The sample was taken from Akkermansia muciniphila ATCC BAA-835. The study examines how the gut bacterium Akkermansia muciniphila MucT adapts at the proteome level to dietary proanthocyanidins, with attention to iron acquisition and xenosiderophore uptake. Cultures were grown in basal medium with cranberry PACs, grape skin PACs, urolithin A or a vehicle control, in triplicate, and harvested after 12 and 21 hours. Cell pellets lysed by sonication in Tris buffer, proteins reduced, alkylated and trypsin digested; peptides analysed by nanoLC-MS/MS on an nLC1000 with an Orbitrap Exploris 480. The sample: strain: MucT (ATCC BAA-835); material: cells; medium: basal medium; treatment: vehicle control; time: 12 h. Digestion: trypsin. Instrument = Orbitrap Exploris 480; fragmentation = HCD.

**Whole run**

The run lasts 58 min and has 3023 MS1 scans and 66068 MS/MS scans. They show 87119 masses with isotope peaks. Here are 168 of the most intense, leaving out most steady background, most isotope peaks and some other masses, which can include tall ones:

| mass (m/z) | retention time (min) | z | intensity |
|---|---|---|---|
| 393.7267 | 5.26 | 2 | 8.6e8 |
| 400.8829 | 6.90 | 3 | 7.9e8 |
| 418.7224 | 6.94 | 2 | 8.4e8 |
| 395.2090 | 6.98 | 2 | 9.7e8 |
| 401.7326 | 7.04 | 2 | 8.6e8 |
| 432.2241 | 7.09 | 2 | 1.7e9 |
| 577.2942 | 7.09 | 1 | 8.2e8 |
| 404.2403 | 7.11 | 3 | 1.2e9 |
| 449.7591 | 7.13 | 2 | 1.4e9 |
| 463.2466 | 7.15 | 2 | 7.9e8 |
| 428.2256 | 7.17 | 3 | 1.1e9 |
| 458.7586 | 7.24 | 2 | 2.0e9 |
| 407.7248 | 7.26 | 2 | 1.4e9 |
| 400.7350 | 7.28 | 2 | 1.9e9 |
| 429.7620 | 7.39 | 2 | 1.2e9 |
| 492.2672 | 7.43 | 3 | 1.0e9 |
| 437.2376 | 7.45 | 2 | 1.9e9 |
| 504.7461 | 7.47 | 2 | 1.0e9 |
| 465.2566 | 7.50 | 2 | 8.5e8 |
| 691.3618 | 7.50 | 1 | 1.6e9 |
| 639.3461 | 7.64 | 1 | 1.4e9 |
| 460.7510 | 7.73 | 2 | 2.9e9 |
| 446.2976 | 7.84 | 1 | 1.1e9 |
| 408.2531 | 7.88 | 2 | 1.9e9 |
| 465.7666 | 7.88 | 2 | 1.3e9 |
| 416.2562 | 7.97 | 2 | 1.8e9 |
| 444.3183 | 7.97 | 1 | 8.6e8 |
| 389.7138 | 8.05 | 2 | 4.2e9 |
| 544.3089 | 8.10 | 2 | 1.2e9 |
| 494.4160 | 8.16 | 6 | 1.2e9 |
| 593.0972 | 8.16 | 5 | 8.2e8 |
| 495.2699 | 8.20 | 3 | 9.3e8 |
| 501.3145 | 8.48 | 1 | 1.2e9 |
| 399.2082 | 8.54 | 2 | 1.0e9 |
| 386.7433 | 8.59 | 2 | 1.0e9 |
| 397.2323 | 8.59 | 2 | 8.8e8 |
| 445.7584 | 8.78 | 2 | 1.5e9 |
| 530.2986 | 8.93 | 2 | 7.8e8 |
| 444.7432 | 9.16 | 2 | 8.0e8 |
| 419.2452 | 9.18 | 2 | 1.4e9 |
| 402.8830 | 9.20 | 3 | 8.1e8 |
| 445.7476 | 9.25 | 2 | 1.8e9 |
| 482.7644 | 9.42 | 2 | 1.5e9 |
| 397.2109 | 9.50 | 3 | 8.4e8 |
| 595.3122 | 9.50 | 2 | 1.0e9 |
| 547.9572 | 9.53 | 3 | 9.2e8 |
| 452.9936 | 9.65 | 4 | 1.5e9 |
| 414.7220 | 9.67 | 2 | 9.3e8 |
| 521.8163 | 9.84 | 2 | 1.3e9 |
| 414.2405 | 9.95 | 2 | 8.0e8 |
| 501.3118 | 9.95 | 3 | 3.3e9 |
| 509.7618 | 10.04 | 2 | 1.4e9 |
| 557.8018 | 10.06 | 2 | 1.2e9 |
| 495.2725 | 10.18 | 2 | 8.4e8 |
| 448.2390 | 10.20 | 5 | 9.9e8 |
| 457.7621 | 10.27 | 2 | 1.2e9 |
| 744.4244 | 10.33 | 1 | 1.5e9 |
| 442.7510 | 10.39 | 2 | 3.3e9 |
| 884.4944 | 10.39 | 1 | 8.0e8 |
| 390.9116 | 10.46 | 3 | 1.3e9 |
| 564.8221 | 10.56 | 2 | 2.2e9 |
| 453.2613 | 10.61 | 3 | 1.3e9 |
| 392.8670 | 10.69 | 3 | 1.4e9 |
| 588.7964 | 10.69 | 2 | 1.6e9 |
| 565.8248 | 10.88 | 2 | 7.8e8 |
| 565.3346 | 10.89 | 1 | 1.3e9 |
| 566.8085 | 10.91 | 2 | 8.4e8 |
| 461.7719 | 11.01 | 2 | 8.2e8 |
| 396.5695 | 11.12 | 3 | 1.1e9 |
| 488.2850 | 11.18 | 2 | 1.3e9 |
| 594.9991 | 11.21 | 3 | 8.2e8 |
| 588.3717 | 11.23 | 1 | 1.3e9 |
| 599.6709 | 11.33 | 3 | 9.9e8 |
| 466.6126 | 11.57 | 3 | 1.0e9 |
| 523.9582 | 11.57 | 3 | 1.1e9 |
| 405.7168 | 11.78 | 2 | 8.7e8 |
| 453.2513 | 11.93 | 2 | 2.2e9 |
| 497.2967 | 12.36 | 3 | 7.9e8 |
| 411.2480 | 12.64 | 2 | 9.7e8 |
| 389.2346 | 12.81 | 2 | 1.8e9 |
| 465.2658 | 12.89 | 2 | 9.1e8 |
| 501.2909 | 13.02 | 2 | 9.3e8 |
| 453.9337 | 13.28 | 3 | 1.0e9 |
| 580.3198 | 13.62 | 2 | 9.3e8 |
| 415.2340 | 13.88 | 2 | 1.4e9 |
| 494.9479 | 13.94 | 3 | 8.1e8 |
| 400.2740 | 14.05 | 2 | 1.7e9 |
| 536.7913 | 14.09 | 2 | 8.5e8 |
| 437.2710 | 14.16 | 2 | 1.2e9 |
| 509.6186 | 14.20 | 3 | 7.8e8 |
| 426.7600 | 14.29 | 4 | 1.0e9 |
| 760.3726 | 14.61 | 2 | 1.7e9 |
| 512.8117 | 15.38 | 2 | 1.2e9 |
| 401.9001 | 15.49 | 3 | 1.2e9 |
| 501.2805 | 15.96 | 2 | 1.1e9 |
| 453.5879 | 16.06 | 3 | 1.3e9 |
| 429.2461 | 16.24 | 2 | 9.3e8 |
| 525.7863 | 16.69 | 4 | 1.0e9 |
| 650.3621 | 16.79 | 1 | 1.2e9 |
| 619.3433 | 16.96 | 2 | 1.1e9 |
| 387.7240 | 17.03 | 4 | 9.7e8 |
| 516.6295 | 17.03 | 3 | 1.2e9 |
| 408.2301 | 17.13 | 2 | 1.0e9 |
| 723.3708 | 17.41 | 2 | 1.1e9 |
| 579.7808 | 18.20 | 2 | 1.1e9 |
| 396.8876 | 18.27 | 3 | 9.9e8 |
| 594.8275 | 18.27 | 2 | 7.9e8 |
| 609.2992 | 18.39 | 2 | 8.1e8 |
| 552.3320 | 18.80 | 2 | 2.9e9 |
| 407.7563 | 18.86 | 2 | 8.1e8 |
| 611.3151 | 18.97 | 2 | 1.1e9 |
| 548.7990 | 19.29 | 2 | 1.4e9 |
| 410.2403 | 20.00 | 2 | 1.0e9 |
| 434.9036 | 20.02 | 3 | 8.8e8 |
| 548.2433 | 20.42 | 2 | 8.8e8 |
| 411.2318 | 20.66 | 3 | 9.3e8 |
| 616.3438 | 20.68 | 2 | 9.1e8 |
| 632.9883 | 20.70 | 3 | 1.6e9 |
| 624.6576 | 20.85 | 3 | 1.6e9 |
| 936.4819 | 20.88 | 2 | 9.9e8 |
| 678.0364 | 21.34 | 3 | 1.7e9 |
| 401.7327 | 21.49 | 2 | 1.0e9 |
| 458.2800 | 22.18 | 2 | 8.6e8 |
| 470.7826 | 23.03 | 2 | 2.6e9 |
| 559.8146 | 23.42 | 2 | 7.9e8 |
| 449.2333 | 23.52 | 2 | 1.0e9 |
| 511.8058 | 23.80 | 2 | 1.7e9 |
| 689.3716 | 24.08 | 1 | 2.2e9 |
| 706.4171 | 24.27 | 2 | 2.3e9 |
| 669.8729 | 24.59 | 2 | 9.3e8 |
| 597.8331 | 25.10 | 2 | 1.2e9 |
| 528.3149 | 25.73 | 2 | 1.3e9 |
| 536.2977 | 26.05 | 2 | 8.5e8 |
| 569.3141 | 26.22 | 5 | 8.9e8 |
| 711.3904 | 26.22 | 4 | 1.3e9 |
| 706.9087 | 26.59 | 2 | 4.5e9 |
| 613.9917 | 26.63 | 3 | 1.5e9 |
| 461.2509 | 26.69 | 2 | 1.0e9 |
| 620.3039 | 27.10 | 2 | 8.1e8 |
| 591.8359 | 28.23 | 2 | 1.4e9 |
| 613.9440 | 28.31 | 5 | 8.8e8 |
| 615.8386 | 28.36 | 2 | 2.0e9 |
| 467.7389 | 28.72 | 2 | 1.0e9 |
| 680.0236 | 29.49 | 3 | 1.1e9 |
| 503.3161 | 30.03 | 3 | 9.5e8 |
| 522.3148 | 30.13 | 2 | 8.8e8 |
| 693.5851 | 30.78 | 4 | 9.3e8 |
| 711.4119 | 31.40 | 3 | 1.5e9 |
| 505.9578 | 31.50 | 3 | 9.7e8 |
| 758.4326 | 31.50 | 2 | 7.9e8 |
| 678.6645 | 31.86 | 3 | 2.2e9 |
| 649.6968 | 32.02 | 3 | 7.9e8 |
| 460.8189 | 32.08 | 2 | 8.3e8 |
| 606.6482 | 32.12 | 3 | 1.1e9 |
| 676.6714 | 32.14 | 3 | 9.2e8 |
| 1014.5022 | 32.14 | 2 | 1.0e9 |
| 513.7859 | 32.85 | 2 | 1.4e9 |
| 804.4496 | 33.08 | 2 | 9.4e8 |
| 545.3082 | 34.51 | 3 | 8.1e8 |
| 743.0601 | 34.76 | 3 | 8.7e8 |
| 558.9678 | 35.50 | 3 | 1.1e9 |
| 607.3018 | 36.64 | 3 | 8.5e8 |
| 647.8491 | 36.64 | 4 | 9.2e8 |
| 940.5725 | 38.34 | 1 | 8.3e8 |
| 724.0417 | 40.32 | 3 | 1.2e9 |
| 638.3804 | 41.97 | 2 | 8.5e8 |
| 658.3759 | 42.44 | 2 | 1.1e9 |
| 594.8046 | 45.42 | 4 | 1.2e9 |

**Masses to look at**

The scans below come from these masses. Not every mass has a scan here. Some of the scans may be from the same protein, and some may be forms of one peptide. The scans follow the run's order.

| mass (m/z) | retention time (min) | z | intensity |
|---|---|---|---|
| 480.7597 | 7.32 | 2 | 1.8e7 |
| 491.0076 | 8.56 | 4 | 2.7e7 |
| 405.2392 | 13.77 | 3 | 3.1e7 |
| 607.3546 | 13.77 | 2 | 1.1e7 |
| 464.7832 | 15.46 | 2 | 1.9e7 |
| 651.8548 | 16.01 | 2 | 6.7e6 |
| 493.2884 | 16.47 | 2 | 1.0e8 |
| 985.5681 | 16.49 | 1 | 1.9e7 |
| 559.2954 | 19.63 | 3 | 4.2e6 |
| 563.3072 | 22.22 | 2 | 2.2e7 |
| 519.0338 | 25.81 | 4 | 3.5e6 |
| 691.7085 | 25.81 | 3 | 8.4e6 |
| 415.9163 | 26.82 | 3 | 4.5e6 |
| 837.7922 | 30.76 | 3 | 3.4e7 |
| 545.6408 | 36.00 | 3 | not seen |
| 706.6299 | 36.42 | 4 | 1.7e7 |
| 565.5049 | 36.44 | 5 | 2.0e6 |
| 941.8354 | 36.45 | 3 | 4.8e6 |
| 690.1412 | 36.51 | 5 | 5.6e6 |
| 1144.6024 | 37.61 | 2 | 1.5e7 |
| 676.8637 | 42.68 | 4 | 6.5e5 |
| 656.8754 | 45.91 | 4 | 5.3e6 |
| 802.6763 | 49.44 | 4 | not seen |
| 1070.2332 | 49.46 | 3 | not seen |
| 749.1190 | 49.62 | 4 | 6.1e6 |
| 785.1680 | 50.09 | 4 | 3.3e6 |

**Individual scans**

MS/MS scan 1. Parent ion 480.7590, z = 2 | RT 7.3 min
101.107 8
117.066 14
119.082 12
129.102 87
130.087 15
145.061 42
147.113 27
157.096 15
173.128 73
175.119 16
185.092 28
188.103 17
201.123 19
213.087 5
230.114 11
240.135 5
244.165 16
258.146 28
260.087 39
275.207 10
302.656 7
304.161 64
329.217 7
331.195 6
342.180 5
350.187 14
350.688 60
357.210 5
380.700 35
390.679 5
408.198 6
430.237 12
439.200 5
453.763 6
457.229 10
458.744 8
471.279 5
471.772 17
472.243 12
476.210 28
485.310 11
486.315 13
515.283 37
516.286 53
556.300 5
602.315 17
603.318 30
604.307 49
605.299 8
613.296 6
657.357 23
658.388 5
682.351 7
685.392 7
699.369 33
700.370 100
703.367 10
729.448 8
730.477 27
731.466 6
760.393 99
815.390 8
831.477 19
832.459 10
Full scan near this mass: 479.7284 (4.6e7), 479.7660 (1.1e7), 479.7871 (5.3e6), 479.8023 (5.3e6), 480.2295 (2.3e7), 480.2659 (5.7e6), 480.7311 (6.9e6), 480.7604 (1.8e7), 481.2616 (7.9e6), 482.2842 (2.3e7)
Candidate sequences:
1. TVGVKGDER: very high
From: GMP synthase (glutamine-hydrolyzing) (Amuc_0738, B2UQ39)
Fragment assignments: [(760.393, "y7"), (173.128, "a2"), (304.161, "y2"), (604.307, "y5"), (380.700, "y7++"), (476.210, "y4"), (258.146, "b3"), (657.357, "b7"), (201.123, "b2"), (175.119, "y1"), (430.237, "y8++"), (472.243, "p-NH3++"), (485.310, "b5"), (703.367, "y6"), (101.107, "immonium K"), (302.656, "y5++"), (329.217, "a4"), (240.135, "b3-H2O"), (357.210, "b4")]
Likely also present: SGDPSPSSPK (2+, m/z 479.73): b2 145.061, y1 147.113, y2 244.165, b3 260.087, y3 331.195, y5 515.283, y6 602.315, y7 699.369

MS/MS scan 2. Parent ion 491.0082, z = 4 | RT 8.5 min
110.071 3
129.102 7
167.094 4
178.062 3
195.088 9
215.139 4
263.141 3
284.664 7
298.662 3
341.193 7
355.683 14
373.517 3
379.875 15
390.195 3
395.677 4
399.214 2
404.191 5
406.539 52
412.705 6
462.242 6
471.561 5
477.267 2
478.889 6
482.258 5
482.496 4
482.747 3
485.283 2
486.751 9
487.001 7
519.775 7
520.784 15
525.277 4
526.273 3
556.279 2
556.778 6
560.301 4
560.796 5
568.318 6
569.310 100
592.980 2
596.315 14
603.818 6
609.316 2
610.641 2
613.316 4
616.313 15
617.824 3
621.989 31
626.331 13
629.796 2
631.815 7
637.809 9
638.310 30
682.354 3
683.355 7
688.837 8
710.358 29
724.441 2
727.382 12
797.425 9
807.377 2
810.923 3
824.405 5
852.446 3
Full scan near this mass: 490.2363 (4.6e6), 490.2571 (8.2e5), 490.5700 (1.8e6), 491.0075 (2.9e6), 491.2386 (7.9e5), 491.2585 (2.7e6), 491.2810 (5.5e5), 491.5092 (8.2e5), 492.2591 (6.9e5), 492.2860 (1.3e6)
Candidate sequences: no peptide assigned

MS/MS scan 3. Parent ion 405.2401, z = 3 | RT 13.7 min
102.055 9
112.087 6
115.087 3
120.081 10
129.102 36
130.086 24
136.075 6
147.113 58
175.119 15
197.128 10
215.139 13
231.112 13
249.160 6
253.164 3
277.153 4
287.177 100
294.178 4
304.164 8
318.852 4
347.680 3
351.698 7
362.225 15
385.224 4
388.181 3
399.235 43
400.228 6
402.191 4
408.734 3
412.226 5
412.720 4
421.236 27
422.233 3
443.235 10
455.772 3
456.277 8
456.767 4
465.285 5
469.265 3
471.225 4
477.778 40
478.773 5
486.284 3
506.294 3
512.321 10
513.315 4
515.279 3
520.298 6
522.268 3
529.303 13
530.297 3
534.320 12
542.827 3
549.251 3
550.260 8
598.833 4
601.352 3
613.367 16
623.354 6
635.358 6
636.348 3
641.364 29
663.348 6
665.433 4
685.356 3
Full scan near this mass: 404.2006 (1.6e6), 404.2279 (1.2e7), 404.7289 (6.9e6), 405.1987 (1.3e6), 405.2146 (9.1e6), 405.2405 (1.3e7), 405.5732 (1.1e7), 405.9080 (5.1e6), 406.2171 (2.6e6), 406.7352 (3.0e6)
Candidate sequences:
1. ELIREIRER: high
From: GMP synthase (glutamine-hydrolyzing) (Amuc_0738, B2UQ39)
Fragment assignments: [(287.177, "y4++"), (399.235, "p-H2O+++"), (477.778, "y7-NH3++"), (641.364, "b5"), (421.236, "y6-NH3++"), (613.367, "a5"), (362.225, "y8+++"), (175.119, "y1"), (215.139, "a2"), (534.320, "y8-NH3++"), (512.321, "b4"), (443.235, "y3-NH3"), (102.055, "a1"), (304.164, "y2"), (351.698, "y5++"), (112.087, "immonium R-NH3"), (623.354, "b5-H2O"), (520.298, "b8++"), (455.772, "b7++"), (486.284, "y7++"), (685.356, "y5-NH3"), (542.827, "y8++")]

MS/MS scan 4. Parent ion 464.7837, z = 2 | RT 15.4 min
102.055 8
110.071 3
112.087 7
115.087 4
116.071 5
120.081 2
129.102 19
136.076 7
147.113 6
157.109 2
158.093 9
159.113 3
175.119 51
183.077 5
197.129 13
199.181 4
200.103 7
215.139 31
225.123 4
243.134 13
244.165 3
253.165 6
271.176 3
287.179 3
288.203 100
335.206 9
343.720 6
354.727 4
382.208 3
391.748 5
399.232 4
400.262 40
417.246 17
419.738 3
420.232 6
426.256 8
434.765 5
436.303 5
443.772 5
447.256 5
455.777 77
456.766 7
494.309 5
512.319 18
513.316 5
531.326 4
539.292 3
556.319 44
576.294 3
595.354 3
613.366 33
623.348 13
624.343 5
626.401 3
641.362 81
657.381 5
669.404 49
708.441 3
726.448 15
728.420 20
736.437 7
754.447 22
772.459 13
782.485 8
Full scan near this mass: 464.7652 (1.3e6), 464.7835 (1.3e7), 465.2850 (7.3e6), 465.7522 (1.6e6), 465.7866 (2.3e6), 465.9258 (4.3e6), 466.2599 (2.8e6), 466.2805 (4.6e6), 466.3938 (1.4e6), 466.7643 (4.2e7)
Against scan 3, this peptide measures about 285.15 Da lighter. Recurring here: scan 3's b4, b5 and y1. Moved by the same mass, divided by the ion's charge: that scan's y7++ to 343.720 (y5++ here), y8++ to 400.262 (y6++ here).
Candidate sequences:
1. ELIREIR: very high
From: GMP synthase (glutamine-hydrolyzing) (Amuc_0738, B2UQ39)
Fragment assignments: [(288.203, "y2"), (641.362, "b5"), (455.777, "p-H2O++"), (175.119, "y1"), (669.404, "y5-NH3"), (556.319, "y4-NH3"), (400.262, "y6++"), (613.366, "a5"), (215.139, "a2"), (754.447, "b6"), (512.319, "b4"), (417.246, "y3"), (726.448, "a6"), (243.134, "b2"), (623.348, "b5-H2O"), (335.206, "y5-NH3++"), (158.093, "y1-NH3"), (102.055, "a1"), (782.485, "y6-NH3"), (736.437, "b6-H2O"), (112.087, "immonium R-NH3"), (343.720, "y5++"), (494.309, "b4-H2O"), (391.748, "y6-NH3++"), (399.232, "y3-H2O"), (225.123, "b2-H2O"), (271.176, "y2-NH3"), (287.179, "y4++"), (157.109, "y1-H2O")]

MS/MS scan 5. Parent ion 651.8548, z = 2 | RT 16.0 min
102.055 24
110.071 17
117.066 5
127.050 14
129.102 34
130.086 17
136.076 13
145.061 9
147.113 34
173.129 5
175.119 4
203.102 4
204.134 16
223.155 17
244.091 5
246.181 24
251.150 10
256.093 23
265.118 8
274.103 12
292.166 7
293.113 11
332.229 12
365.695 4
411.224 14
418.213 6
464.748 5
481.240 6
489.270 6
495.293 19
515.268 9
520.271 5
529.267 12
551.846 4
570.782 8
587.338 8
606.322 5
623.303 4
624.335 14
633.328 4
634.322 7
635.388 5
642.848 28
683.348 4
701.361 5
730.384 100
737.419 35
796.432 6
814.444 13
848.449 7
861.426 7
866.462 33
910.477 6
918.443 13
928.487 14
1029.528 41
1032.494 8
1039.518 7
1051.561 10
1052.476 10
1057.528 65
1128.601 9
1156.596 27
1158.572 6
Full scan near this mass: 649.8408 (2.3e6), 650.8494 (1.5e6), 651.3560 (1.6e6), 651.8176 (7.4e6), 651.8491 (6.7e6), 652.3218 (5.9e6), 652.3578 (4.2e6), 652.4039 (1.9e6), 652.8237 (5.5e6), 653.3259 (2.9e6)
Candidate sequences:
1. ETSNRILNEVK: very high
From: GMP synthase (glutamine-hydrolyzing) (Amuc_0738, B2UQ39)
Fragment assignments: [(1057.528, "b9"), (1029.528, "a9"), (129.102, "y1-H2O"), (147.113, "y1"), (642.848, "p-H2O++"), (1156.596, "b10"), (246.181, "y2"), (102.055, "a1"), (130.086, "y1-NH3"), (928.487, "b8"), (814.444, "b7"), (529.267, "b9++"), (1128.601, "a10"), (587.338, "y10++"), (1039.518, "b9-H2O"), (489.270, "y4"), (796.432, "b7-H2O"), (910.477, "b8-H2O"), (701.361, "b6"), (520.271, "b9-H2O++"), (464.748, "b8++"), (203.102, "a2"), (683.348, "b6-H2O")]

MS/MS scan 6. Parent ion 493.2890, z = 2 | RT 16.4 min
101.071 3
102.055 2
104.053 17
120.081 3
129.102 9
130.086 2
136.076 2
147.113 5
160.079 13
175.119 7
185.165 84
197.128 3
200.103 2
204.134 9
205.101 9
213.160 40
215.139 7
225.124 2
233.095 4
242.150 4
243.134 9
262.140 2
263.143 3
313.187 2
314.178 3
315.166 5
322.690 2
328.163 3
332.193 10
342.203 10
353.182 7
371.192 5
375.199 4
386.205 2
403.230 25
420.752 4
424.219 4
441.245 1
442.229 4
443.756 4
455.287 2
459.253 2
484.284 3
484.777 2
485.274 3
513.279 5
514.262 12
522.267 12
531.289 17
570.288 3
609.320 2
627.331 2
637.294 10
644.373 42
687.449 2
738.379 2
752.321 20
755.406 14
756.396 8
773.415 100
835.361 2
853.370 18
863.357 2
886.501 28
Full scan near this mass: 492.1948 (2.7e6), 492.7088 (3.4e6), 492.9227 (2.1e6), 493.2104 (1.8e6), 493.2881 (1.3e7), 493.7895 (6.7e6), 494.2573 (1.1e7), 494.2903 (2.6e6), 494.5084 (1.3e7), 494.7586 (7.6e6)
Candidate sequences:
1. VLELQAQGK: very high
From: GMP synthase (glutamine-hydrolyzing) (Amuc_0738, B2UQ39)
Fragment assignments: [(773.415, "y7"), (185.165, "a2"), (644.373, "y6"), (213.160, "b2"), (886.501, "y8"), (403.230, "y4"), (531.289, "y5"), (755.406, "y7-H2O"), (514.262, "y5-NH3"), (342.203, "b3"), (332.193, "y3"), (243.134, "internal LE"), (129.102, "y1-H2O"), (204.134, "y2"), (756.396, "y7-NH3"), (353.182, "internal ELQ-H2O"), (215.139, "internal LE-CO"), (315.166, "y3-NH3"), (147.113, "y1"), (371.192, "internal ELQ"), (442.229, "internal ELQA"), (242.150, "internal LQ"), (443.756, "y8++"), (101.071, "immonium Q"), (314.178, "y6-NH3++"), (328.163, "internal QAQ"), (484.284, "p-H2O++"), (102.055, "immonium E"), (225.124, "internal LE-H2O"), (386.205, "y4-NH3"), (130.086, "y1-NH3"), (200.103, "internal QA"), (313.187, "internal LQA"), (322.690, "y6++"), (484.777, "p-NH3++"), (455.287, "b4"), (441.245, "internal LQAQ")]
Likely also present: MTDDFAER (2+, m/z 492.71): y1 175.119, b2 233.095, y3 375.199, y4 522.267, y5 637.294, y6 752.321, y7 853.370

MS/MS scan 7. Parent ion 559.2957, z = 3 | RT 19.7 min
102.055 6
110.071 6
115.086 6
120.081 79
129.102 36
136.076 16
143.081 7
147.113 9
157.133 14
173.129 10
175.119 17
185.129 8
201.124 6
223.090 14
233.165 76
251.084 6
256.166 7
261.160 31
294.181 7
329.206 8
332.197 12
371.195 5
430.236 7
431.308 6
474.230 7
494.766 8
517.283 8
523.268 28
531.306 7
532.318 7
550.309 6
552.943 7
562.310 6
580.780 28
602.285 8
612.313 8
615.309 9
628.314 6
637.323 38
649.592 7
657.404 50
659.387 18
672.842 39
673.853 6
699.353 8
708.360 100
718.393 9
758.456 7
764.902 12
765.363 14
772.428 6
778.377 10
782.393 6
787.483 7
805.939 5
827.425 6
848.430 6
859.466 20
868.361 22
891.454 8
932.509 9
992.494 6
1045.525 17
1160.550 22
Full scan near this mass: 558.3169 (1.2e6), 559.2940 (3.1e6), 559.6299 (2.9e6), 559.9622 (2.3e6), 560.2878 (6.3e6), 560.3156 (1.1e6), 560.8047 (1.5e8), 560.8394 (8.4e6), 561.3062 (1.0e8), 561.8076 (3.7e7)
Candidate sequences:
1. FLAALDGESDPEKKR: very high
From: GMP synthase (glutamine-hydrolyzing) (Amuc_0738, B2UQ39)
Fragment assignments: [(708.360, "y13++"), (120.081, "immonium F"), (233.165, "a2"), (657.404, "y5"), (672.842, "y12++"), (637.323, "y11++"), (261.160, "b2"), (523.268, "y9++"), (580.780, "y10++"), (1160.550, "y10"), (859.466, "y7"), (175.119, "y1"), (1045.525, "y9"), (157.133, "internal LA-CO"), (332.197, "b3"), (764.902, "y14++"), (185.129, "internal LA"), (329.206, "y5++"), (699.353, "y13-H2O++"), (143.081, "internal AA"), (430.236, "y7++"), (256.166, "internal LAA"), (115.086, "internal AA-CO"), (772.428, "y6"), (431.308, "y3"), (628.314, "y11-H2O++"), (102.055, "immonium E"), (371.195, "internal AALD")]
Likely also present: TERLDYLKDQLRK (3+, m/z 559.98): y1 147.113, b5 615.309, y5 659.387, b6 778.377, y6 787.483, b7 891.454

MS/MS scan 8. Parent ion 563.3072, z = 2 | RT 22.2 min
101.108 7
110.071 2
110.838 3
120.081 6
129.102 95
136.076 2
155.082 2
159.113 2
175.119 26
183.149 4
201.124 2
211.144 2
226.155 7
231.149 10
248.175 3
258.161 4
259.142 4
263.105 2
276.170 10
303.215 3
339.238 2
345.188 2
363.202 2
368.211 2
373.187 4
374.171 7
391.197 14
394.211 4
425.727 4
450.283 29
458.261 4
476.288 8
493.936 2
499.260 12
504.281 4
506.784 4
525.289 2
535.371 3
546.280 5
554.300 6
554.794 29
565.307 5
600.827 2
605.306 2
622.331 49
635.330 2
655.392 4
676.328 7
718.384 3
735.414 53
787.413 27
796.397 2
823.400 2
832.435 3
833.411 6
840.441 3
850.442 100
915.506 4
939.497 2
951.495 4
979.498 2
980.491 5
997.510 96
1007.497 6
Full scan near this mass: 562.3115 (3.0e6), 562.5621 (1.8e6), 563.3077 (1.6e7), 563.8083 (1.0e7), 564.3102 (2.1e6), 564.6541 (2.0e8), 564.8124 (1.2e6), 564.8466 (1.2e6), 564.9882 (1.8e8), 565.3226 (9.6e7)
Candidate sequences:
1. KFDIGDFKR: very high
From: GMP synthase (glutamine-hydrolyzing) (Amuc_0738, B2UQ39)
Fragment assignments: [(850.442, "y7"), (997.510, "y8"), (735.414, "y6"), (622.331, "y5"), (450.283, "y3"), (554.794, "p-NH3++"), (175.119, "y1"), (391.197, "b3"), (499.260, "y8++"), (276.170, "b2"), (476.288, "a4"), (101.108, "a1"), (676.328, "b6"), (374.171, "b3-NH3"), (833.411, "y7-NH3"), (120.081, "immonium F"), (554.300, "p-H2O++"), (980.491, "y8-NH3"), (565.307, "y4"), (951.495, "b8"), (373.187, "b3-H2O"), (504.281, "b4"), (259.142, "b2-NH3"), (258.161, "b2-H2O"), (425.727, "y7++"), (248.175, "a2"), (718.384, "y6-NH3"), (303.215, "y2"), (832.435, "y7-H2O"), (368.211, "y6++"), (979.498, "y8-H2O"), (605.306, "y5-NH3"), (363.202, "a3"), (823.400, "b7"), (263.105, "internal FD")]

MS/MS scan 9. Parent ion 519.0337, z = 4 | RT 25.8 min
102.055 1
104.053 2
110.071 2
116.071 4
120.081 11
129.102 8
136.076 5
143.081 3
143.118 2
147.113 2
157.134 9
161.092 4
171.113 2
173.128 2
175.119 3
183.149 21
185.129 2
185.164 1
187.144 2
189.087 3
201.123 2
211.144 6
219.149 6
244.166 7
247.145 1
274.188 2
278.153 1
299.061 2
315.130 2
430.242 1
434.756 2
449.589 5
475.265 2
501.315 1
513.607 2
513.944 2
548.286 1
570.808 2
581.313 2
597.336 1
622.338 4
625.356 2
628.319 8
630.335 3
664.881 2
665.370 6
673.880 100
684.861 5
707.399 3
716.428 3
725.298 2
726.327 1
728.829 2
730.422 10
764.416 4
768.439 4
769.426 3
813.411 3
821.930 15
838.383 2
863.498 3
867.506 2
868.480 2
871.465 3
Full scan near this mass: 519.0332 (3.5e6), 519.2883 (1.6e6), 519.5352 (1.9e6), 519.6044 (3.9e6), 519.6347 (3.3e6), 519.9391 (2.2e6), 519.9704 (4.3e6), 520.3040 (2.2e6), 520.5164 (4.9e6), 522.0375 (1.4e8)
Candidate sequences:
1. AIFVDNGLLRKNEAEEVR: high
From: GMP synthase (glutamine-hydrolyzing) (Amuc_0738, B2UQ39)
Fragment assignments: [(821.930, "y14++"), (120.081, "immonium F"), (157.134, "a2"), (764.416, "y13++"), (622.338, "y10++"), (175.119, "y1"), (707.399, "y12++"), (813.411, "b8-NH3"), (630.335, "y16+++"), (871.465, "y15++"), (185.129, "b2"), (274.188, "y2"), (581.313, "y15+++"), (548.286, "y14+++"), (102.055, "immonium E")]

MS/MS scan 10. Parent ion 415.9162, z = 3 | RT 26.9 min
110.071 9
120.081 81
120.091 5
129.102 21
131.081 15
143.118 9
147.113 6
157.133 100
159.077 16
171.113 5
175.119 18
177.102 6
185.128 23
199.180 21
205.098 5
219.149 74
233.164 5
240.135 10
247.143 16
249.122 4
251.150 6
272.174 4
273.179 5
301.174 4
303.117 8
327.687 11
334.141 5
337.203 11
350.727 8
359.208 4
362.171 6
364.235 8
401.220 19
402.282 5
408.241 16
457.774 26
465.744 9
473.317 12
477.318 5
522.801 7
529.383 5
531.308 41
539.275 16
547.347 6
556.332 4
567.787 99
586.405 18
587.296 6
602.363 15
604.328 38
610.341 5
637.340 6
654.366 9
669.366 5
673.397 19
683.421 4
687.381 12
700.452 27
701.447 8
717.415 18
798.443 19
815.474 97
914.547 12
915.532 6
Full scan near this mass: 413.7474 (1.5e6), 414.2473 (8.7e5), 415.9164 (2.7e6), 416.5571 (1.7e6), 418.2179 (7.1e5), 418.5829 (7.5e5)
Relative to scan 9, this peptide measures about 827.38 Da lighter. Recurring here: scan 9's b2. Shifted by that mass, divided by the ion's charge: scan 9's y13++ to 350.727 (y6++ here), y14++ to 408.241 (y7++ here), y15++ to 457.774 (y8++ here).
Candidate sequences:
1. AIFVDNGLLRK: very high
From: GMP synthase (glutamine-hydrolyzing) (Amuc_0738, B2UQ39)
Fragment assignments: [(157.133, "a2"), (815.474, "y7"), (120.081, "immonium F"), (219.149, "internal FV-CO"), (531.308, "y9++"), (700.452, "y6"), (457.774, "y8++"), (185.128, "b2"), (129.102, "y1-H2O"), (798.443, "y7-NH3"), (586.405, "y5"), (408.241, "y7++"), (247.143, "internal FV"), (914.547, "y8"), (143.118, "internal GL-CO"), (350.727, "y6++"), (522.801, "y9-NH3++"), (147.113, "y1"), (362.171, "internal FVD"), (171.113, "internal GL"), (529.383, "y4"), (683.421, "y6-NH3")]

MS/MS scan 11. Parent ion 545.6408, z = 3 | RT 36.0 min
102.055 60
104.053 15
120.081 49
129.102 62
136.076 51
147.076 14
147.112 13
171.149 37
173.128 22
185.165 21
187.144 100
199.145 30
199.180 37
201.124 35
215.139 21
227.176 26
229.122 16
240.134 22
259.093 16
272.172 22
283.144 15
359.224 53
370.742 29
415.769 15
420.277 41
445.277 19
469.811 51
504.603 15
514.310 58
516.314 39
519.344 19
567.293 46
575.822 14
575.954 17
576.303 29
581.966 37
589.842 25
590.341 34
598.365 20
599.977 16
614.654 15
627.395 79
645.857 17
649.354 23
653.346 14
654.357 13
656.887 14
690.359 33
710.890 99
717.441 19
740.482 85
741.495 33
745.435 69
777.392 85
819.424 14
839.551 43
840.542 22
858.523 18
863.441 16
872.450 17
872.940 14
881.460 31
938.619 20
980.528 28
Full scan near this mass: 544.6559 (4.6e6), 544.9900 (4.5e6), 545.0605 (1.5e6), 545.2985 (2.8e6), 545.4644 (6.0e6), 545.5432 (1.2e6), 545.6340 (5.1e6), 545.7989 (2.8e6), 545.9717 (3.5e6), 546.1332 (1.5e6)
Candidate sequences:
1. TILRNFLSC[Propionamide]AANLK: moderate
From: GMP synthase (glutamine-hydrolyzing) (Amuc_0738, B2UQ39), if the peptide is right
Fragment assignments: [(187.144, "a2"), (710.890, "y12++"), (777.392, "y7"), (745.435, "b6"), (129.102, "y1-H2O"), (120.081, "immonium F"), (567.293, "y10-H2O++"), (516.314, "y5"), (690.359, "y6"), (576.303, "y10++"), (215.139, "b2"), (598.365, "b5"), (717.441, "a6"), (445.277, "y4"), (858.523, "b7"), (147.112, "y1")]

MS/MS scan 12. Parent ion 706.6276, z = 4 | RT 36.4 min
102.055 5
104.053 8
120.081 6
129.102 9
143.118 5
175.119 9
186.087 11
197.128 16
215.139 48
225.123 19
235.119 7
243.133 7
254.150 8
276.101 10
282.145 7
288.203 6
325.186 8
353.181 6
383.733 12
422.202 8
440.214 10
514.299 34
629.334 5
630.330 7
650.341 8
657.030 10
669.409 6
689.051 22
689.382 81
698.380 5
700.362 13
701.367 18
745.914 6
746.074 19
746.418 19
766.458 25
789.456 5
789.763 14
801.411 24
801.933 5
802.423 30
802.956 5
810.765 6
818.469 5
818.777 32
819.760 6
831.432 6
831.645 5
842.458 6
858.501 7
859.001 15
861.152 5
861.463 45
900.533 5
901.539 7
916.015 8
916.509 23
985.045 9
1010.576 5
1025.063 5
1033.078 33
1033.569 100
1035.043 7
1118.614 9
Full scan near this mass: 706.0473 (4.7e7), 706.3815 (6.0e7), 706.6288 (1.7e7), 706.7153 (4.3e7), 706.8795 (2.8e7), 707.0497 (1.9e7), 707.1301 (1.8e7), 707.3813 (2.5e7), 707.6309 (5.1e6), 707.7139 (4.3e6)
Candidate sequences:
1. ELGASMGIPHDILWRHPFPGPGLAVR: high
From: GMP synthase (glutamine-hydrolyzing) (Amuc_0738, B2UQ39)
Fragment assignments: [(215.139, "a2"), (1033.078, "y18++"), (766.458, "y8"), (689.051, "y18+++"), (225.123, "b2-H2O"), (383.733, "y8++"), (276.101, "internal SMG"), (440.214, "b5-H2O"), (175.119, "y1"), (104.053, "immonium M"), (325.186, "internal GPGL"), (916.015, "y16++"), (282.145, "b3-H2O"), (243.133, "b2"), (858.501, "y15++"), (353.181, "b4-H2O"), (669.409, "y7"), (120.081, "immonium F"), (102.055, "a1"), (1010.576, "y10")]
Likely also present: ANLNKVFLMGNLTADPELR (3+, m/z 706.05): b2 186.087, y2 288.203, y4 514.299, y6 700.362, y7 801.411, b8 900.533

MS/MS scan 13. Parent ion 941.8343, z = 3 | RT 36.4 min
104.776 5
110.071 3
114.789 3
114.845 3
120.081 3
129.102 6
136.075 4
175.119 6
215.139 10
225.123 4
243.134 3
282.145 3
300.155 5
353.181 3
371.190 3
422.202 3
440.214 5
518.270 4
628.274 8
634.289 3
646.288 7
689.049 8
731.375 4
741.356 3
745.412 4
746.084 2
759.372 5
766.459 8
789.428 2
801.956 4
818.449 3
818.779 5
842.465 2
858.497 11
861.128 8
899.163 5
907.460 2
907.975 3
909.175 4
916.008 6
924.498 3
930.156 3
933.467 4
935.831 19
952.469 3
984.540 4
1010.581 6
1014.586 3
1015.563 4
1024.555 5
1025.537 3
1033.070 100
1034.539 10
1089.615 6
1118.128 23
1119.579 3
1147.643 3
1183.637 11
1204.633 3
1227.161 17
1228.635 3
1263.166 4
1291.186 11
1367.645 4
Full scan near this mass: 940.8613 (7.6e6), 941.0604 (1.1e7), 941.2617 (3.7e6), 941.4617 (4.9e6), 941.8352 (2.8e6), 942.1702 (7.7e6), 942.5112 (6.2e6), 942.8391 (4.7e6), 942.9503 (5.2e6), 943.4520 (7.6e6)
Same neutral mass as scan 12, in a different charge state and at about the same time. Shared peaks include that scan's b2, y1, y8, y10, y15++, y16++ and y18++.
Candidate sequences:
1. ELGASMGIPHDILWRHPFPGPGLAVR: very high
From: GMP synthase (glutamine-hydrolyzing) (Amuc_0738, B2UQ39)
Fragment assignments: [(1033.070, "y18++"), (1118.128, "y20++"), (935.831, "p-H2O+++"), (1227.161, "y22++"), (858.497, "y15++"), (1291.186, "y24++"), (1183.637, "y21++"), (215.139, "a2"), (861.128, "y24+++"), (628.274, "b7-H2O"), (766.459, "y8"), (646.288, "b7"), (1010.581, "y10"), (175.119, "y1"), (916.008, "y16++"), (1089.615, "y19++"), (1024.555, "y18-NH3++"), (440.214, "b5-H2O"), (759.372, "b8"), (300.155, "b3"), (801.956, "y14++"), (225.123, "b2-H2O"), (745.412, "y13++"), (984.540, "y17++"), (731.375, "a8"), (243.134, "b2"), (1147.643, "y11"), (741.356, "b8-H2O"), (353.181, "b4-H2O"), (371.190, "b4"), (120.081, "immonium F"), (282.145, "b3-H2O"), (110.071, "immonium H"), (907.460, "b16++")]

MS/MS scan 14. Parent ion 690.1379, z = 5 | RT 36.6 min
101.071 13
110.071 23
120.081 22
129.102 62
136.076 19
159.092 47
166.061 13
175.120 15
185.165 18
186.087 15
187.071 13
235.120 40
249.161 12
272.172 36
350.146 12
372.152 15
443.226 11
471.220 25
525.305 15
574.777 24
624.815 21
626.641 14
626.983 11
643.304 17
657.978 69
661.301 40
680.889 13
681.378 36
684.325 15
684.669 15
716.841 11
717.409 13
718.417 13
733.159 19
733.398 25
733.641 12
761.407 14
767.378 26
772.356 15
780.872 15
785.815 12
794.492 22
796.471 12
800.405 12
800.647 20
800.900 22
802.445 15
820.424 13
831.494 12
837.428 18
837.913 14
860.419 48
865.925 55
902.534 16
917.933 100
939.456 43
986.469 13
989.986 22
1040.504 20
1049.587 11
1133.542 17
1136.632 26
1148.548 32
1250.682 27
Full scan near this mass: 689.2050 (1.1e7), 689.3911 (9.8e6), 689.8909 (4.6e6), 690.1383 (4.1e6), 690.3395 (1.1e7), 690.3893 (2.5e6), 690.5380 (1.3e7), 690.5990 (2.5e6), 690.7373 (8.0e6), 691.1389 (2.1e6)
Candidate sequences:
1. NAEGVPVSLQWGETTFGIQFHPEVTHSHEGR: high
From: GMP synthase (glutamine-hydrolyzing) (Amuc_0738, B2UQ39)
Fragment assignments: [(865.925, "y15++"), (159.092, "immonium W"), (939.456, "y16++"), (1148.548, "y10"), (471.220, "b5"), (574.777, "y10++"), (110.071, "immonium H"), (989.986, "y17++"), (120.081, "immonium F"), (1040.504, "y18++"), (1133.542, "y20++"), (643.304, "y11++"), (772.356, "y13-NH3++"), (780.872, "y13++"), (525.305, "internal PVSLQ"), (372.152, "b4"), (186.087, "b2"), (175.120, "y1"), (626.641, "y16+++"), (101.071, "immonium Q"), (716.841, "y12++"), (443.226, "a5")]

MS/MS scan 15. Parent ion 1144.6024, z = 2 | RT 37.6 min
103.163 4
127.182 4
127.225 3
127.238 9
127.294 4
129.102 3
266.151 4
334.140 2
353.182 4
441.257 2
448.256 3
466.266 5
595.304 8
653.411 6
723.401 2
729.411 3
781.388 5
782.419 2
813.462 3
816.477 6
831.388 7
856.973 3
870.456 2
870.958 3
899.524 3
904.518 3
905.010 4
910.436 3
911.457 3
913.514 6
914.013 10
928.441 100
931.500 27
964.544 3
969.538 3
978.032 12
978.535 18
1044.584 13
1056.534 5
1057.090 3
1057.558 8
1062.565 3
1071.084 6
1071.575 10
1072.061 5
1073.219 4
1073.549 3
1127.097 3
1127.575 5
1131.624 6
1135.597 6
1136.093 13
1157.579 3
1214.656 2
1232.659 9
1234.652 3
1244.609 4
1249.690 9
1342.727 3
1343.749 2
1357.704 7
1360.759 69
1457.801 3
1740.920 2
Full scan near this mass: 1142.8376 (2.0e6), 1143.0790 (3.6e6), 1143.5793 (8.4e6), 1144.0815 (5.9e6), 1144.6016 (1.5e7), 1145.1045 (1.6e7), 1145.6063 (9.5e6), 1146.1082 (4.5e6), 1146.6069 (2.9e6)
Candidate sequences:
1. GINRVLYDISTKPPASIEWE: very high
From: GMP synthase (glutamine-hydrolyzing) (Amuc_0738, B2UQ39)
Fragment assignments: [(928.441, "y8"), (1360.759, "b12"), (931.500, "b8"), (978.535, "b18++ 13C"), (1136.093, "p-NH3++"), (1044.584, "b9"), (978.032, "b18++"), (914.013, "b17++ 13C"), (1232.659, "b11"), (1357.704, "y12"), (831.388, "y7"), (1135.597, "p-H2O++"), (1131.624, "b10"), (653.411, "b6"), (1071.084, "b19++"), (913.514, "b17++"), (816.477, "b7"), (1056.534, "y9"), (466.266, "internal PPASI"), (353.182, "internal PPAS"), (1244.609, "y11"), (905.010, "b17-NH3++"), (266.151, "internal PPA"), (813.462, "b15++"), (856.973, "b16++"), (910.436, "y8-H2O"), (904.518, "b17-H2O++"), (1457.801, "b13"), (1062.565, "b19-NH3++"), (729.411, "b13++"), (1157.579, "y10"), (441.257, "b4"), (1343.749, "b12-NH3"), (1214.656, "b11-H2O"), (334.140, "y2")]

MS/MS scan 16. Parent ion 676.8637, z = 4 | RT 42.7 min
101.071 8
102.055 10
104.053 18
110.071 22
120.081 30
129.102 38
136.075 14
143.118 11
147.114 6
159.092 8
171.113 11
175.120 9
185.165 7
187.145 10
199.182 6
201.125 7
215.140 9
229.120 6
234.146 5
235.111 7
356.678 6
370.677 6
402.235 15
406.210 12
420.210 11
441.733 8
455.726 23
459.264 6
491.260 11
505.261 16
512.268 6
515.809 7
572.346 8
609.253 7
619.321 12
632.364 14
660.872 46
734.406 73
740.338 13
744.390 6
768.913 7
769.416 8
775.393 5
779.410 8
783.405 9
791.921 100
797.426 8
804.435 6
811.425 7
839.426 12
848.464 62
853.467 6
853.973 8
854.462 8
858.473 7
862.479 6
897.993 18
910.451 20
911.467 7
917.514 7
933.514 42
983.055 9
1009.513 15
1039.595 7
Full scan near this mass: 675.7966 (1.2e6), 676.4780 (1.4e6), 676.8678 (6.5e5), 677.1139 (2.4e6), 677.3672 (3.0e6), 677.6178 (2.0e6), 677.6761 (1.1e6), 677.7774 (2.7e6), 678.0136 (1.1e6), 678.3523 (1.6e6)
Candidate sequences:
1. MDDKHLVAVIDFGSQYTQLIVRR: very high
From: GMP synthase (glutamine-hydrolyzing) (Amuc_0738, B2UQ39)
Fragment assignments: [(791.921, "y13++"), (734.406, "y12++"), (848.464, "y14++"), (660.872, "y11++"), (933.514, "y16++"), (120.081, "immonium F"), (455.726, "b8++"), (110.071, "immonium H"), (910.451, "b8"), (897.993, "y15++"), (104.053, "immonium M"), (505.261, "b9++"), (1009.513, "b9"), (136.075, "immonium Y"), (632.364, "y10++"), (740.338, "b6"), (619.321, "b11++"), (420.210, "b7++"), (171.113, "internal VA"), (143.118, "internal VA-CO"), (783.405, "y13-NH3++"), (175.120, "y1"), (983.055, "y17++"), (101.071, "immonium Q"), (858.473, "y22+++"), (201.125, "internal ID-CO"), (609.253, "b5-H2O"), (515.809, "y8-H2O++"), (1039.595, "y18++"), (229.120, "internal ID"), (370.677, "b6++")]

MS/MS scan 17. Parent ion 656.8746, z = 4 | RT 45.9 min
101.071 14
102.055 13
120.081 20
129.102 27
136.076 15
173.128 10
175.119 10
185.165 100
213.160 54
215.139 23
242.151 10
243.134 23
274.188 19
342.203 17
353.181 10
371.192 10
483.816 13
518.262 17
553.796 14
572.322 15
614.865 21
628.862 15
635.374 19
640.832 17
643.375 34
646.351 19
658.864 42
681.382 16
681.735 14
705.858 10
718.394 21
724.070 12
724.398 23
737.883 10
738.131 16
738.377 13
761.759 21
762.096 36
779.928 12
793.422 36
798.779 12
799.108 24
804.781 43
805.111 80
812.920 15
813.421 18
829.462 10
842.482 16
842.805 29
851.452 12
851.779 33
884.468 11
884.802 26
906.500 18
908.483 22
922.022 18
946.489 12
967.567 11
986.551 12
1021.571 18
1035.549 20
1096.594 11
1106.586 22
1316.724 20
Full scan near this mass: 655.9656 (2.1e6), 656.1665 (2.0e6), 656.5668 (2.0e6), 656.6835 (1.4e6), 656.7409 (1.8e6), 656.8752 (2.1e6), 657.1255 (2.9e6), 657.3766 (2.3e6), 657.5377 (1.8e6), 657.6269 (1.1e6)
Candidate sequences:
1. VLELQAQGKVLEPLAELFKDEVR: very high
From: GMP synthase (glutamine-hydrolyzing) (Amuc_0738, B2UQ39)
Fragment assignments: [(185.165, "a2"), (805.111, "y21+++ 13C"), (213.160, "b2"), (804.781, "y21+++"), (658.864, "y11++"), (793.422, "y6"), (762.096, "y20+++ 13C"), (243.134, "internal LE"), (724.398, "y19+++ 13C"), (215.139, "internal LE-CO"), (1106.586, "y9"), (761.759, "y20+++"), (120.081, "immonium F"), (1316.724, "y11"), (1035.549, "y8"), (646.351, "y5"), (274.188, "y2"), (922.022, "y16++"), (906.500, "y7"), (1021.571, "y18++"), (342.203, "b3"), (518.262, "y4"), (842.482, "y22+++"), (681.382, "y18+++"), (101.071, "immonium Q"), (553.796, "y9++"), (102.055, "immonium E"), (779.928, "y13++"), (724.070, "y19+++"), (967.567, "b9"), (175.119, "y1"), (353.181, "internal ELQ-H2O"), (242.151, "internal LQ"), (371.192, "internal ELQ"), (829.462, "y14++")]

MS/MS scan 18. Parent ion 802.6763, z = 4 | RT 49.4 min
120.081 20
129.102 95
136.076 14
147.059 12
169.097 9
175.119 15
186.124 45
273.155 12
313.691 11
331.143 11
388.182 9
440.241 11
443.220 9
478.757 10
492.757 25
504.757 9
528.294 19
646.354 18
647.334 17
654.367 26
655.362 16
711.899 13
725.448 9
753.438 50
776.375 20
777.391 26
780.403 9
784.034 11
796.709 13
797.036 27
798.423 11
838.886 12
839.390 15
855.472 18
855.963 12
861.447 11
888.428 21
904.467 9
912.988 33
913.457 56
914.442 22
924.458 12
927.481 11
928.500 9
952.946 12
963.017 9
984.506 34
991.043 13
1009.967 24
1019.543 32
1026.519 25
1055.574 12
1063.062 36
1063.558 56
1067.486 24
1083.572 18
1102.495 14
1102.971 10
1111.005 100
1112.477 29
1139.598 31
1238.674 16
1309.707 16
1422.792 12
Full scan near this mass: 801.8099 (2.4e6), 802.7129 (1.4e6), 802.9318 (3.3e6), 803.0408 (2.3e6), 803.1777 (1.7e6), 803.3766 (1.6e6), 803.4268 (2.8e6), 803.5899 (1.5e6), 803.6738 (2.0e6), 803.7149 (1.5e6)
Candidate sequences:
1. VGNRQVVC[Propionamide]GVSGGVDSTVLAVLLHEAGVNMR: high
From: GMP synthase (glutamine-hydrolyzing) (Amuc_0738, B2UQ39)
Fragment assignments: [(129.102, "a2"), (1063.558, "y21++ 13C"), (753.438, "b7"), (1063.062, "y21++"), (984.506, "b9"), (912.988, "y17++"), (1019.543, "y20++"), (1139.598, "y10"), (654.367, "b6"), (492.757, "b9++"), (1026.519, "y9"), (776.375, "y7"), (1083.572, "b10"), (646.354, "y12-H2O++"), (855.472, "y16++"), (647.334, "y6"), (1238.674, "y11"), (1309.707, "y12"), (655.362, "y12++"), (175.119, "y1"), (991.043, "y19++"), (711.899, "y13++"), (1422.792, "y13"), (1055.574, "a10"), (927.481, "b8"), (798.423, "p-NH3++++"), (331.143, "internal VC[Propionamide]G"), (725.448, "a7"), (904.467, "y17-NH3++"), (504.757, "y9-H2O++")]

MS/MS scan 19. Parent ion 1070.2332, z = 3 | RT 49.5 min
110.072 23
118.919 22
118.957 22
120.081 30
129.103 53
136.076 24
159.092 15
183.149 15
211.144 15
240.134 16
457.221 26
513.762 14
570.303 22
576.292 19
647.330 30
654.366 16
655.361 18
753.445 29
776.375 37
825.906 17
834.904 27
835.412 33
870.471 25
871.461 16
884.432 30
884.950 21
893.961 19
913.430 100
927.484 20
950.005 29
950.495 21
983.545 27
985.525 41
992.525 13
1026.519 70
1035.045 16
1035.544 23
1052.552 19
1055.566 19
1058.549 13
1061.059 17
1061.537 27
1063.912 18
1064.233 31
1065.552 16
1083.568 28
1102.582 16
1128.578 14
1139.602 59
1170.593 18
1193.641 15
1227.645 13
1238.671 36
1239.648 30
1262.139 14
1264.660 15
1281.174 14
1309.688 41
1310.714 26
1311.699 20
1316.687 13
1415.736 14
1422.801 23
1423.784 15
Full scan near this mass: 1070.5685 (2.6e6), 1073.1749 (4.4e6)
Candidate sequences:
1. VGDRQVVC[Propionamide]GVSGGVDSTVLAVLLHEAGVNMR: very low
From: GMP synthase (glutamine-hydrolyzing) (Amuc_0738, B2UQ39) (or a close relative), if the peptide is right
Fragment assignments: [(913.430, "y8"), (1026.519, "y9"), (1139.602, "y10"), (129.103, "a2"), (1309.688, "y12"), (776.375, "y7"), (1238.671, "y11"), (835.412, "b17-H2O++"), (1064.233, "p-H2O+++"), (647.330, "y6"), (1083.568, "b22-NH3++"), (457.221, "y8++"), (1035.544, "b21++"), (110.072, "immonium H"), (1422.801, "y13"), (570.303, "y10++"), (950.495, "b19++"), (884.950, "b18-H2O++"), (576.292, "y5"), (655.361, "b6"), (513.762, "y9++")]

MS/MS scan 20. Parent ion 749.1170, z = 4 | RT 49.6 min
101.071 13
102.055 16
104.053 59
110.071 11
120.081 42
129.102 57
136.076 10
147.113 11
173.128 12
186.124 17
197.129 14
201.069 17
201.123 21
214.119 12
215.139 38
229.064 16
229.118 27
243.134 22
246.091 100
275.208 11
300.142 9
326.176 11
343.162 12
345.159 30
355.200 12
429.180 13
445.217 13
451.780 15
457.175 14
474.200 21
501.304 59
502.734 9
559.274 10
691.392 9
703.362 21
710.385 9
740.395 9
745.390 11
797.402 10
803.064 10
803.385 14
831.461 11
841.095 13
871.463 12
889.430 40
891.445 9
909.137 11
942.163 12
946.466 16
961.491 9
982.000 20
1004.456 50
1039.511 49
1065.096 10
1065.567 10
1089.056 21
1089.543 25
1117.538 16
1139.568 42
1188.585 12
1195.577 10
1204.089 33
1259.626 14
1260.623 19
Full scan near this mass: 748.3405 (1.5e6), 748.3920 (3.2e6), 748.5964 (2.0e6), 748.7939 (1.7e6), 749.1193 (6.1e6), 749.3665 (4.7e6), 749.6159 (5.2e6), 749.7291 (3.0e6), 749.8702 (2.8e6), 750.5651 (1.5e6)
Candidate sequences:
1. MNVEIETVDASERFLAALDGESDPEKK: very high
From: GMP synthase (glutamine-hydrolyzing) (Amuc_0738, B2UQ39)
Fragment assignments: [(246.091, "b2"), (501.304, "y4"), (104.053, "immonium M"), (129.102, "y1-H2O"), (1004.456, "y9"), (1039.511, "y19++"), (1139.568, "y21++"), (120.081, "immonium F"), (889.430, "y8"), (215.139, "internal EI-CO"), (1204.089, "y22++"), (345.159, "b3"), (229.118, "internal VE"), (243.134, "internal EI"), (703.362, "y6"), (474.200, "b4"), (201.123, "internal TV"), (1089.056, "y20++"), (982.000, "y18++"), (1260.623, "y23++"), (186.124, "internal NV-CO"), (1117.538, "y10"), (229.064, "b2-NH3"), (946.466, "y17++"), (102.055, "immonium E"), (1259.626, "y12"), (457.175, "b4-NH3"), (445.217, "y8++"), (173.128, "internal TV-CO"), (214.119, "internal NV"), (1188.585, "y11"), (343.162, "internal NVE"), (355.200, "internal PEK"), (275.208, "y2"), (147.113, "y1"), (1195.577, "y22-NH3++"), (803.064, "y22+++"), (559.274, "y10++"), (502.734, "y9++")]

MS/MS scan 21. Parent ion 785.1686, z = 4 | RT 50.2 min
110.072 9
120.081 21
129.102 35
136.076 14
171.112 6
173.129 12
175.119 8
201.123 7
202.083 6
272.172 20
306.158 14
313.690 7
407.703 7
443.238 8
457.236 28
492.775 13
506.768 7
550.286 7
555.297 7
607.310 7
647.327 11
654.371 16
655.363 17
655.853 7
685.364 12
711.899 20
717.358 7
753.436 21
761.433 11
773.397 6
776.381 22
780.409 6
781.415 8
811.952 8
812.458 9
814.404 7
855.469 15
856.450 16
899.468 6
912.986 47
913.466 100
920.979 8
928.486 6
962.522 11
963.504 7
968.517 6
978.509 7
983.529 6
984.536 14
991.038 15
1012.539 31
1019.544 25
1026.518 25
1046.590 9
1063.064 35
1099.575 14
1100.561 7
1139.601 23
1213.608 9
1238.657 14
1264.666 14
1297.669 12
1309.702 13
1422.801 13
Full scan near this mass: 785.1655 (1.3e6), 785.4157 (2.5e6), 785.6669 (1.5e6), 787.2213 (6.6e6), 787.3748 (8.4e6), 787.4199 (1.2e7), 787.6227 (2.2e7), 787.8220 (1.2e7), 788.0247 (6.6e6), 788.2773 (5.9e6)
Candidate sequences:
1. VGDRQVVCGVSGGVDSTVLAVLLHEAGVNMR: high
From: GMP synthase (glutamine-hydrolyzing) (Amuc_0738, B2UQ39) (or a close relative)
Fragment assignments: [(912.986, "y17++"), (1063.064, "y21++"), (129.102, "a2"), (1019.544, "y20++"), (1026.518, "y9"), (1139.601, "y10"), (776.381, "y7"), (711.899, "y13++"), (655.363, "b6"), (991.038, "y19++"), (855.469, "y16++"), (306.158, "y2"), (1238.657, "y11"), (1309.702, "y12"), (1422.801, "y13"), (173.129, "internal TV-CO"), (647.327, "y6"), (962.522, "y18++"), (761.433, "y14++"), (812.458, "y15++ 13C"), (110.072, "immonium H"), (811.952, "y15++"), (175.119, "y1"), (201.123, "internal TV"), (1100.561, "b11"), (171.112, "internal AV"), (202.083, "internal SGG")]

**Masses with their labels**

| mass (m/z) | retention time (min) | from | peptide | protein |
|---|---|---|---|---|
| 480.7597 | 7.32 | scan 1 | TVGVKGDER | GMP synthase (glutamine-hydrolyzing) (B2UQ39) |
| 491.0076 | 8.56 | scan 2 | not assigned | - |
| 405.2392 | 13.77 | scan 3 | ELIREIRER | GMP synthase (glutamine-hydrolyzing) (B2UQ39) |
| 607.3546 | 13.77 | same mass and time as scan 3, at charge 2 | ELIREIRER | GMP synthase (glutamine-hydrolyzing) (B2UQ39) |
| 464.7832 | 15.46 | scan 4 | ELIREIR | GMP synthase (glutamine-hydrolyzing) (B2UQ39) |
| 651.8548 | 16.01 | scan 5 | ETSNRILNEVK | GMP synthase (glutamine-hydrolyzing) (B2UQ39) |
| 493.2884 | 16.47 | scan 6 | VLELQAQGK | GMP synthase (glutamine-hydrolyzing) (B2UQ39) |
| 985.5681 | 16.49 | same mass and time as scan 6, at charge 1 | VLELQAQGK | GMP synthase (glutamine-hydrolyzing) (B2UQ39) |
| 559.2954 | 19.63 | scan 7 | FLAALDGESDPEKKR | GMP synthase (glutamine-hydrolyzing) (B2UQ39) |
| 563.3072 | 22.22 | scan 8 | KFDIGDFKR | GMP synthase (glutamine-hydrolyzing) (B2UQ39) |
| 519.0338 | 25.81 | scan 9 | AIFVDNGLLRKNEAEEVR | GMP synthase (glutamine-hydrolyzing) (B2UQ39) |
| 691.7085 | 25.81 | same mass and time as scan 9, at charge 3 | AIFVDNGLLRKNEAEEVR | GMP synthase (glutamine-hydrolyzing) (B2UQ39) |
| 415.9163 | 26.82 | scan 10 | AIFVDNGLLRK | GMP synthase (glutamine-hydrolyzing) (B2UQ39) |
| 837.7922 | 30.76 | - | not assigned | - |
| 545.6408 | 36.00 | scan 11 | TILRNFLSC[Propionamide]AANLK (uncertain) | GMP synthase (glutamine-hydrolyzing) (B2UQ39), if the peptide is right |
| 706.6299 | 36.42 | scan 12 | ELGASMGIPHDILWRHPFPGPGLAVR | GMP synthase (glutamine-hydrolyzing) (B2UQ39) |
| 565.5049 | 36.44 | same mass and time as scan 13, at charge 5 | ELGASMGIPHDILWRHPFPGPGLAVR | GMP synthase (glutamine-hydrolyzing) (B2UQ39) |
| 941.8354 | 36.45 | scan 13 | ELGASMGIPHDILWRHPFPGPGLAVR | GMP synthase (glutamine-hydrolyzing) (B2UQ39) |
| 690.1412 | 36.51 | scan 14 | NAEGVPVSLQWGETTFGIQFHPEVTHSHEGR | GMP synthase (glutamine-hydrolyzing) (B2UQ39) |
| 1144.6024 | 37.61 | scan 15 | GINRVLYDISTKPPASIEWE | GMP synthase (glutamine-hydrolyzing) (B2UQ39) |
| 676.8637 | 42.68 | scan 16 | MDDKHLVAVIDFGSQYTQLIVRR | GMP synthase (glutamine-hydrolyzing) (B2UQ39) |
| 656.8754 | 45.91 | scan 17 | VLELQAQGKVLEPLAELFKDEVR | GMP synthase (glutamine-hydrolyzing) (B2UQ39) |
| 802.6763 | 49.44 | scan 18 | VGNRQVVC[Propionamide]GVSGGVDSTVLAVLLHEAGVNMR | GMP synthase (glutamine-hydrolyzing) (B2UQ39) |
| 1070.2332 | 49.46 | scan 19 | VGDRQVVC[Propionamide]GVSGGVDSTVLAVLLHEAGVNMR (only a guess) | GMP synthase (glutamine-hydrolyzing) (B2UQ39) (or a close relative), if the peptide is right |
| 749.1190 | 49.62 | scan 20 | MNVEIETVDASERFLAALDGESDPEKK | GMP synthase (glutamine-hydrolyzing) (B2UQ39) |
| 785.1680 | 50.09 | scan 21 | VGDRQVVCGVSGGVDSTVLAVLLHEAGVNMR | GMP synthase (glutamine-hydrolyzing) (B2UQ39) (or a close relative) |

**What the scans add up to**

- Scans 1, 3, 4, 5, 6, 7, 8, 9, 10, 12, 13, 14, 15, 16, 17, 18, 20 and 21: 17 peptides of GMP synthase (glutamine-hydrolyzing) (Amuc_0738, B2UQ39). These scans cover residues 1-23, 147-177, 192-258, 264-291, 345-393, 438-446 and 477-507 of its 507 residues. 1 of the peptides could also come from a close relative. Scans 11 and 19 may belong here too.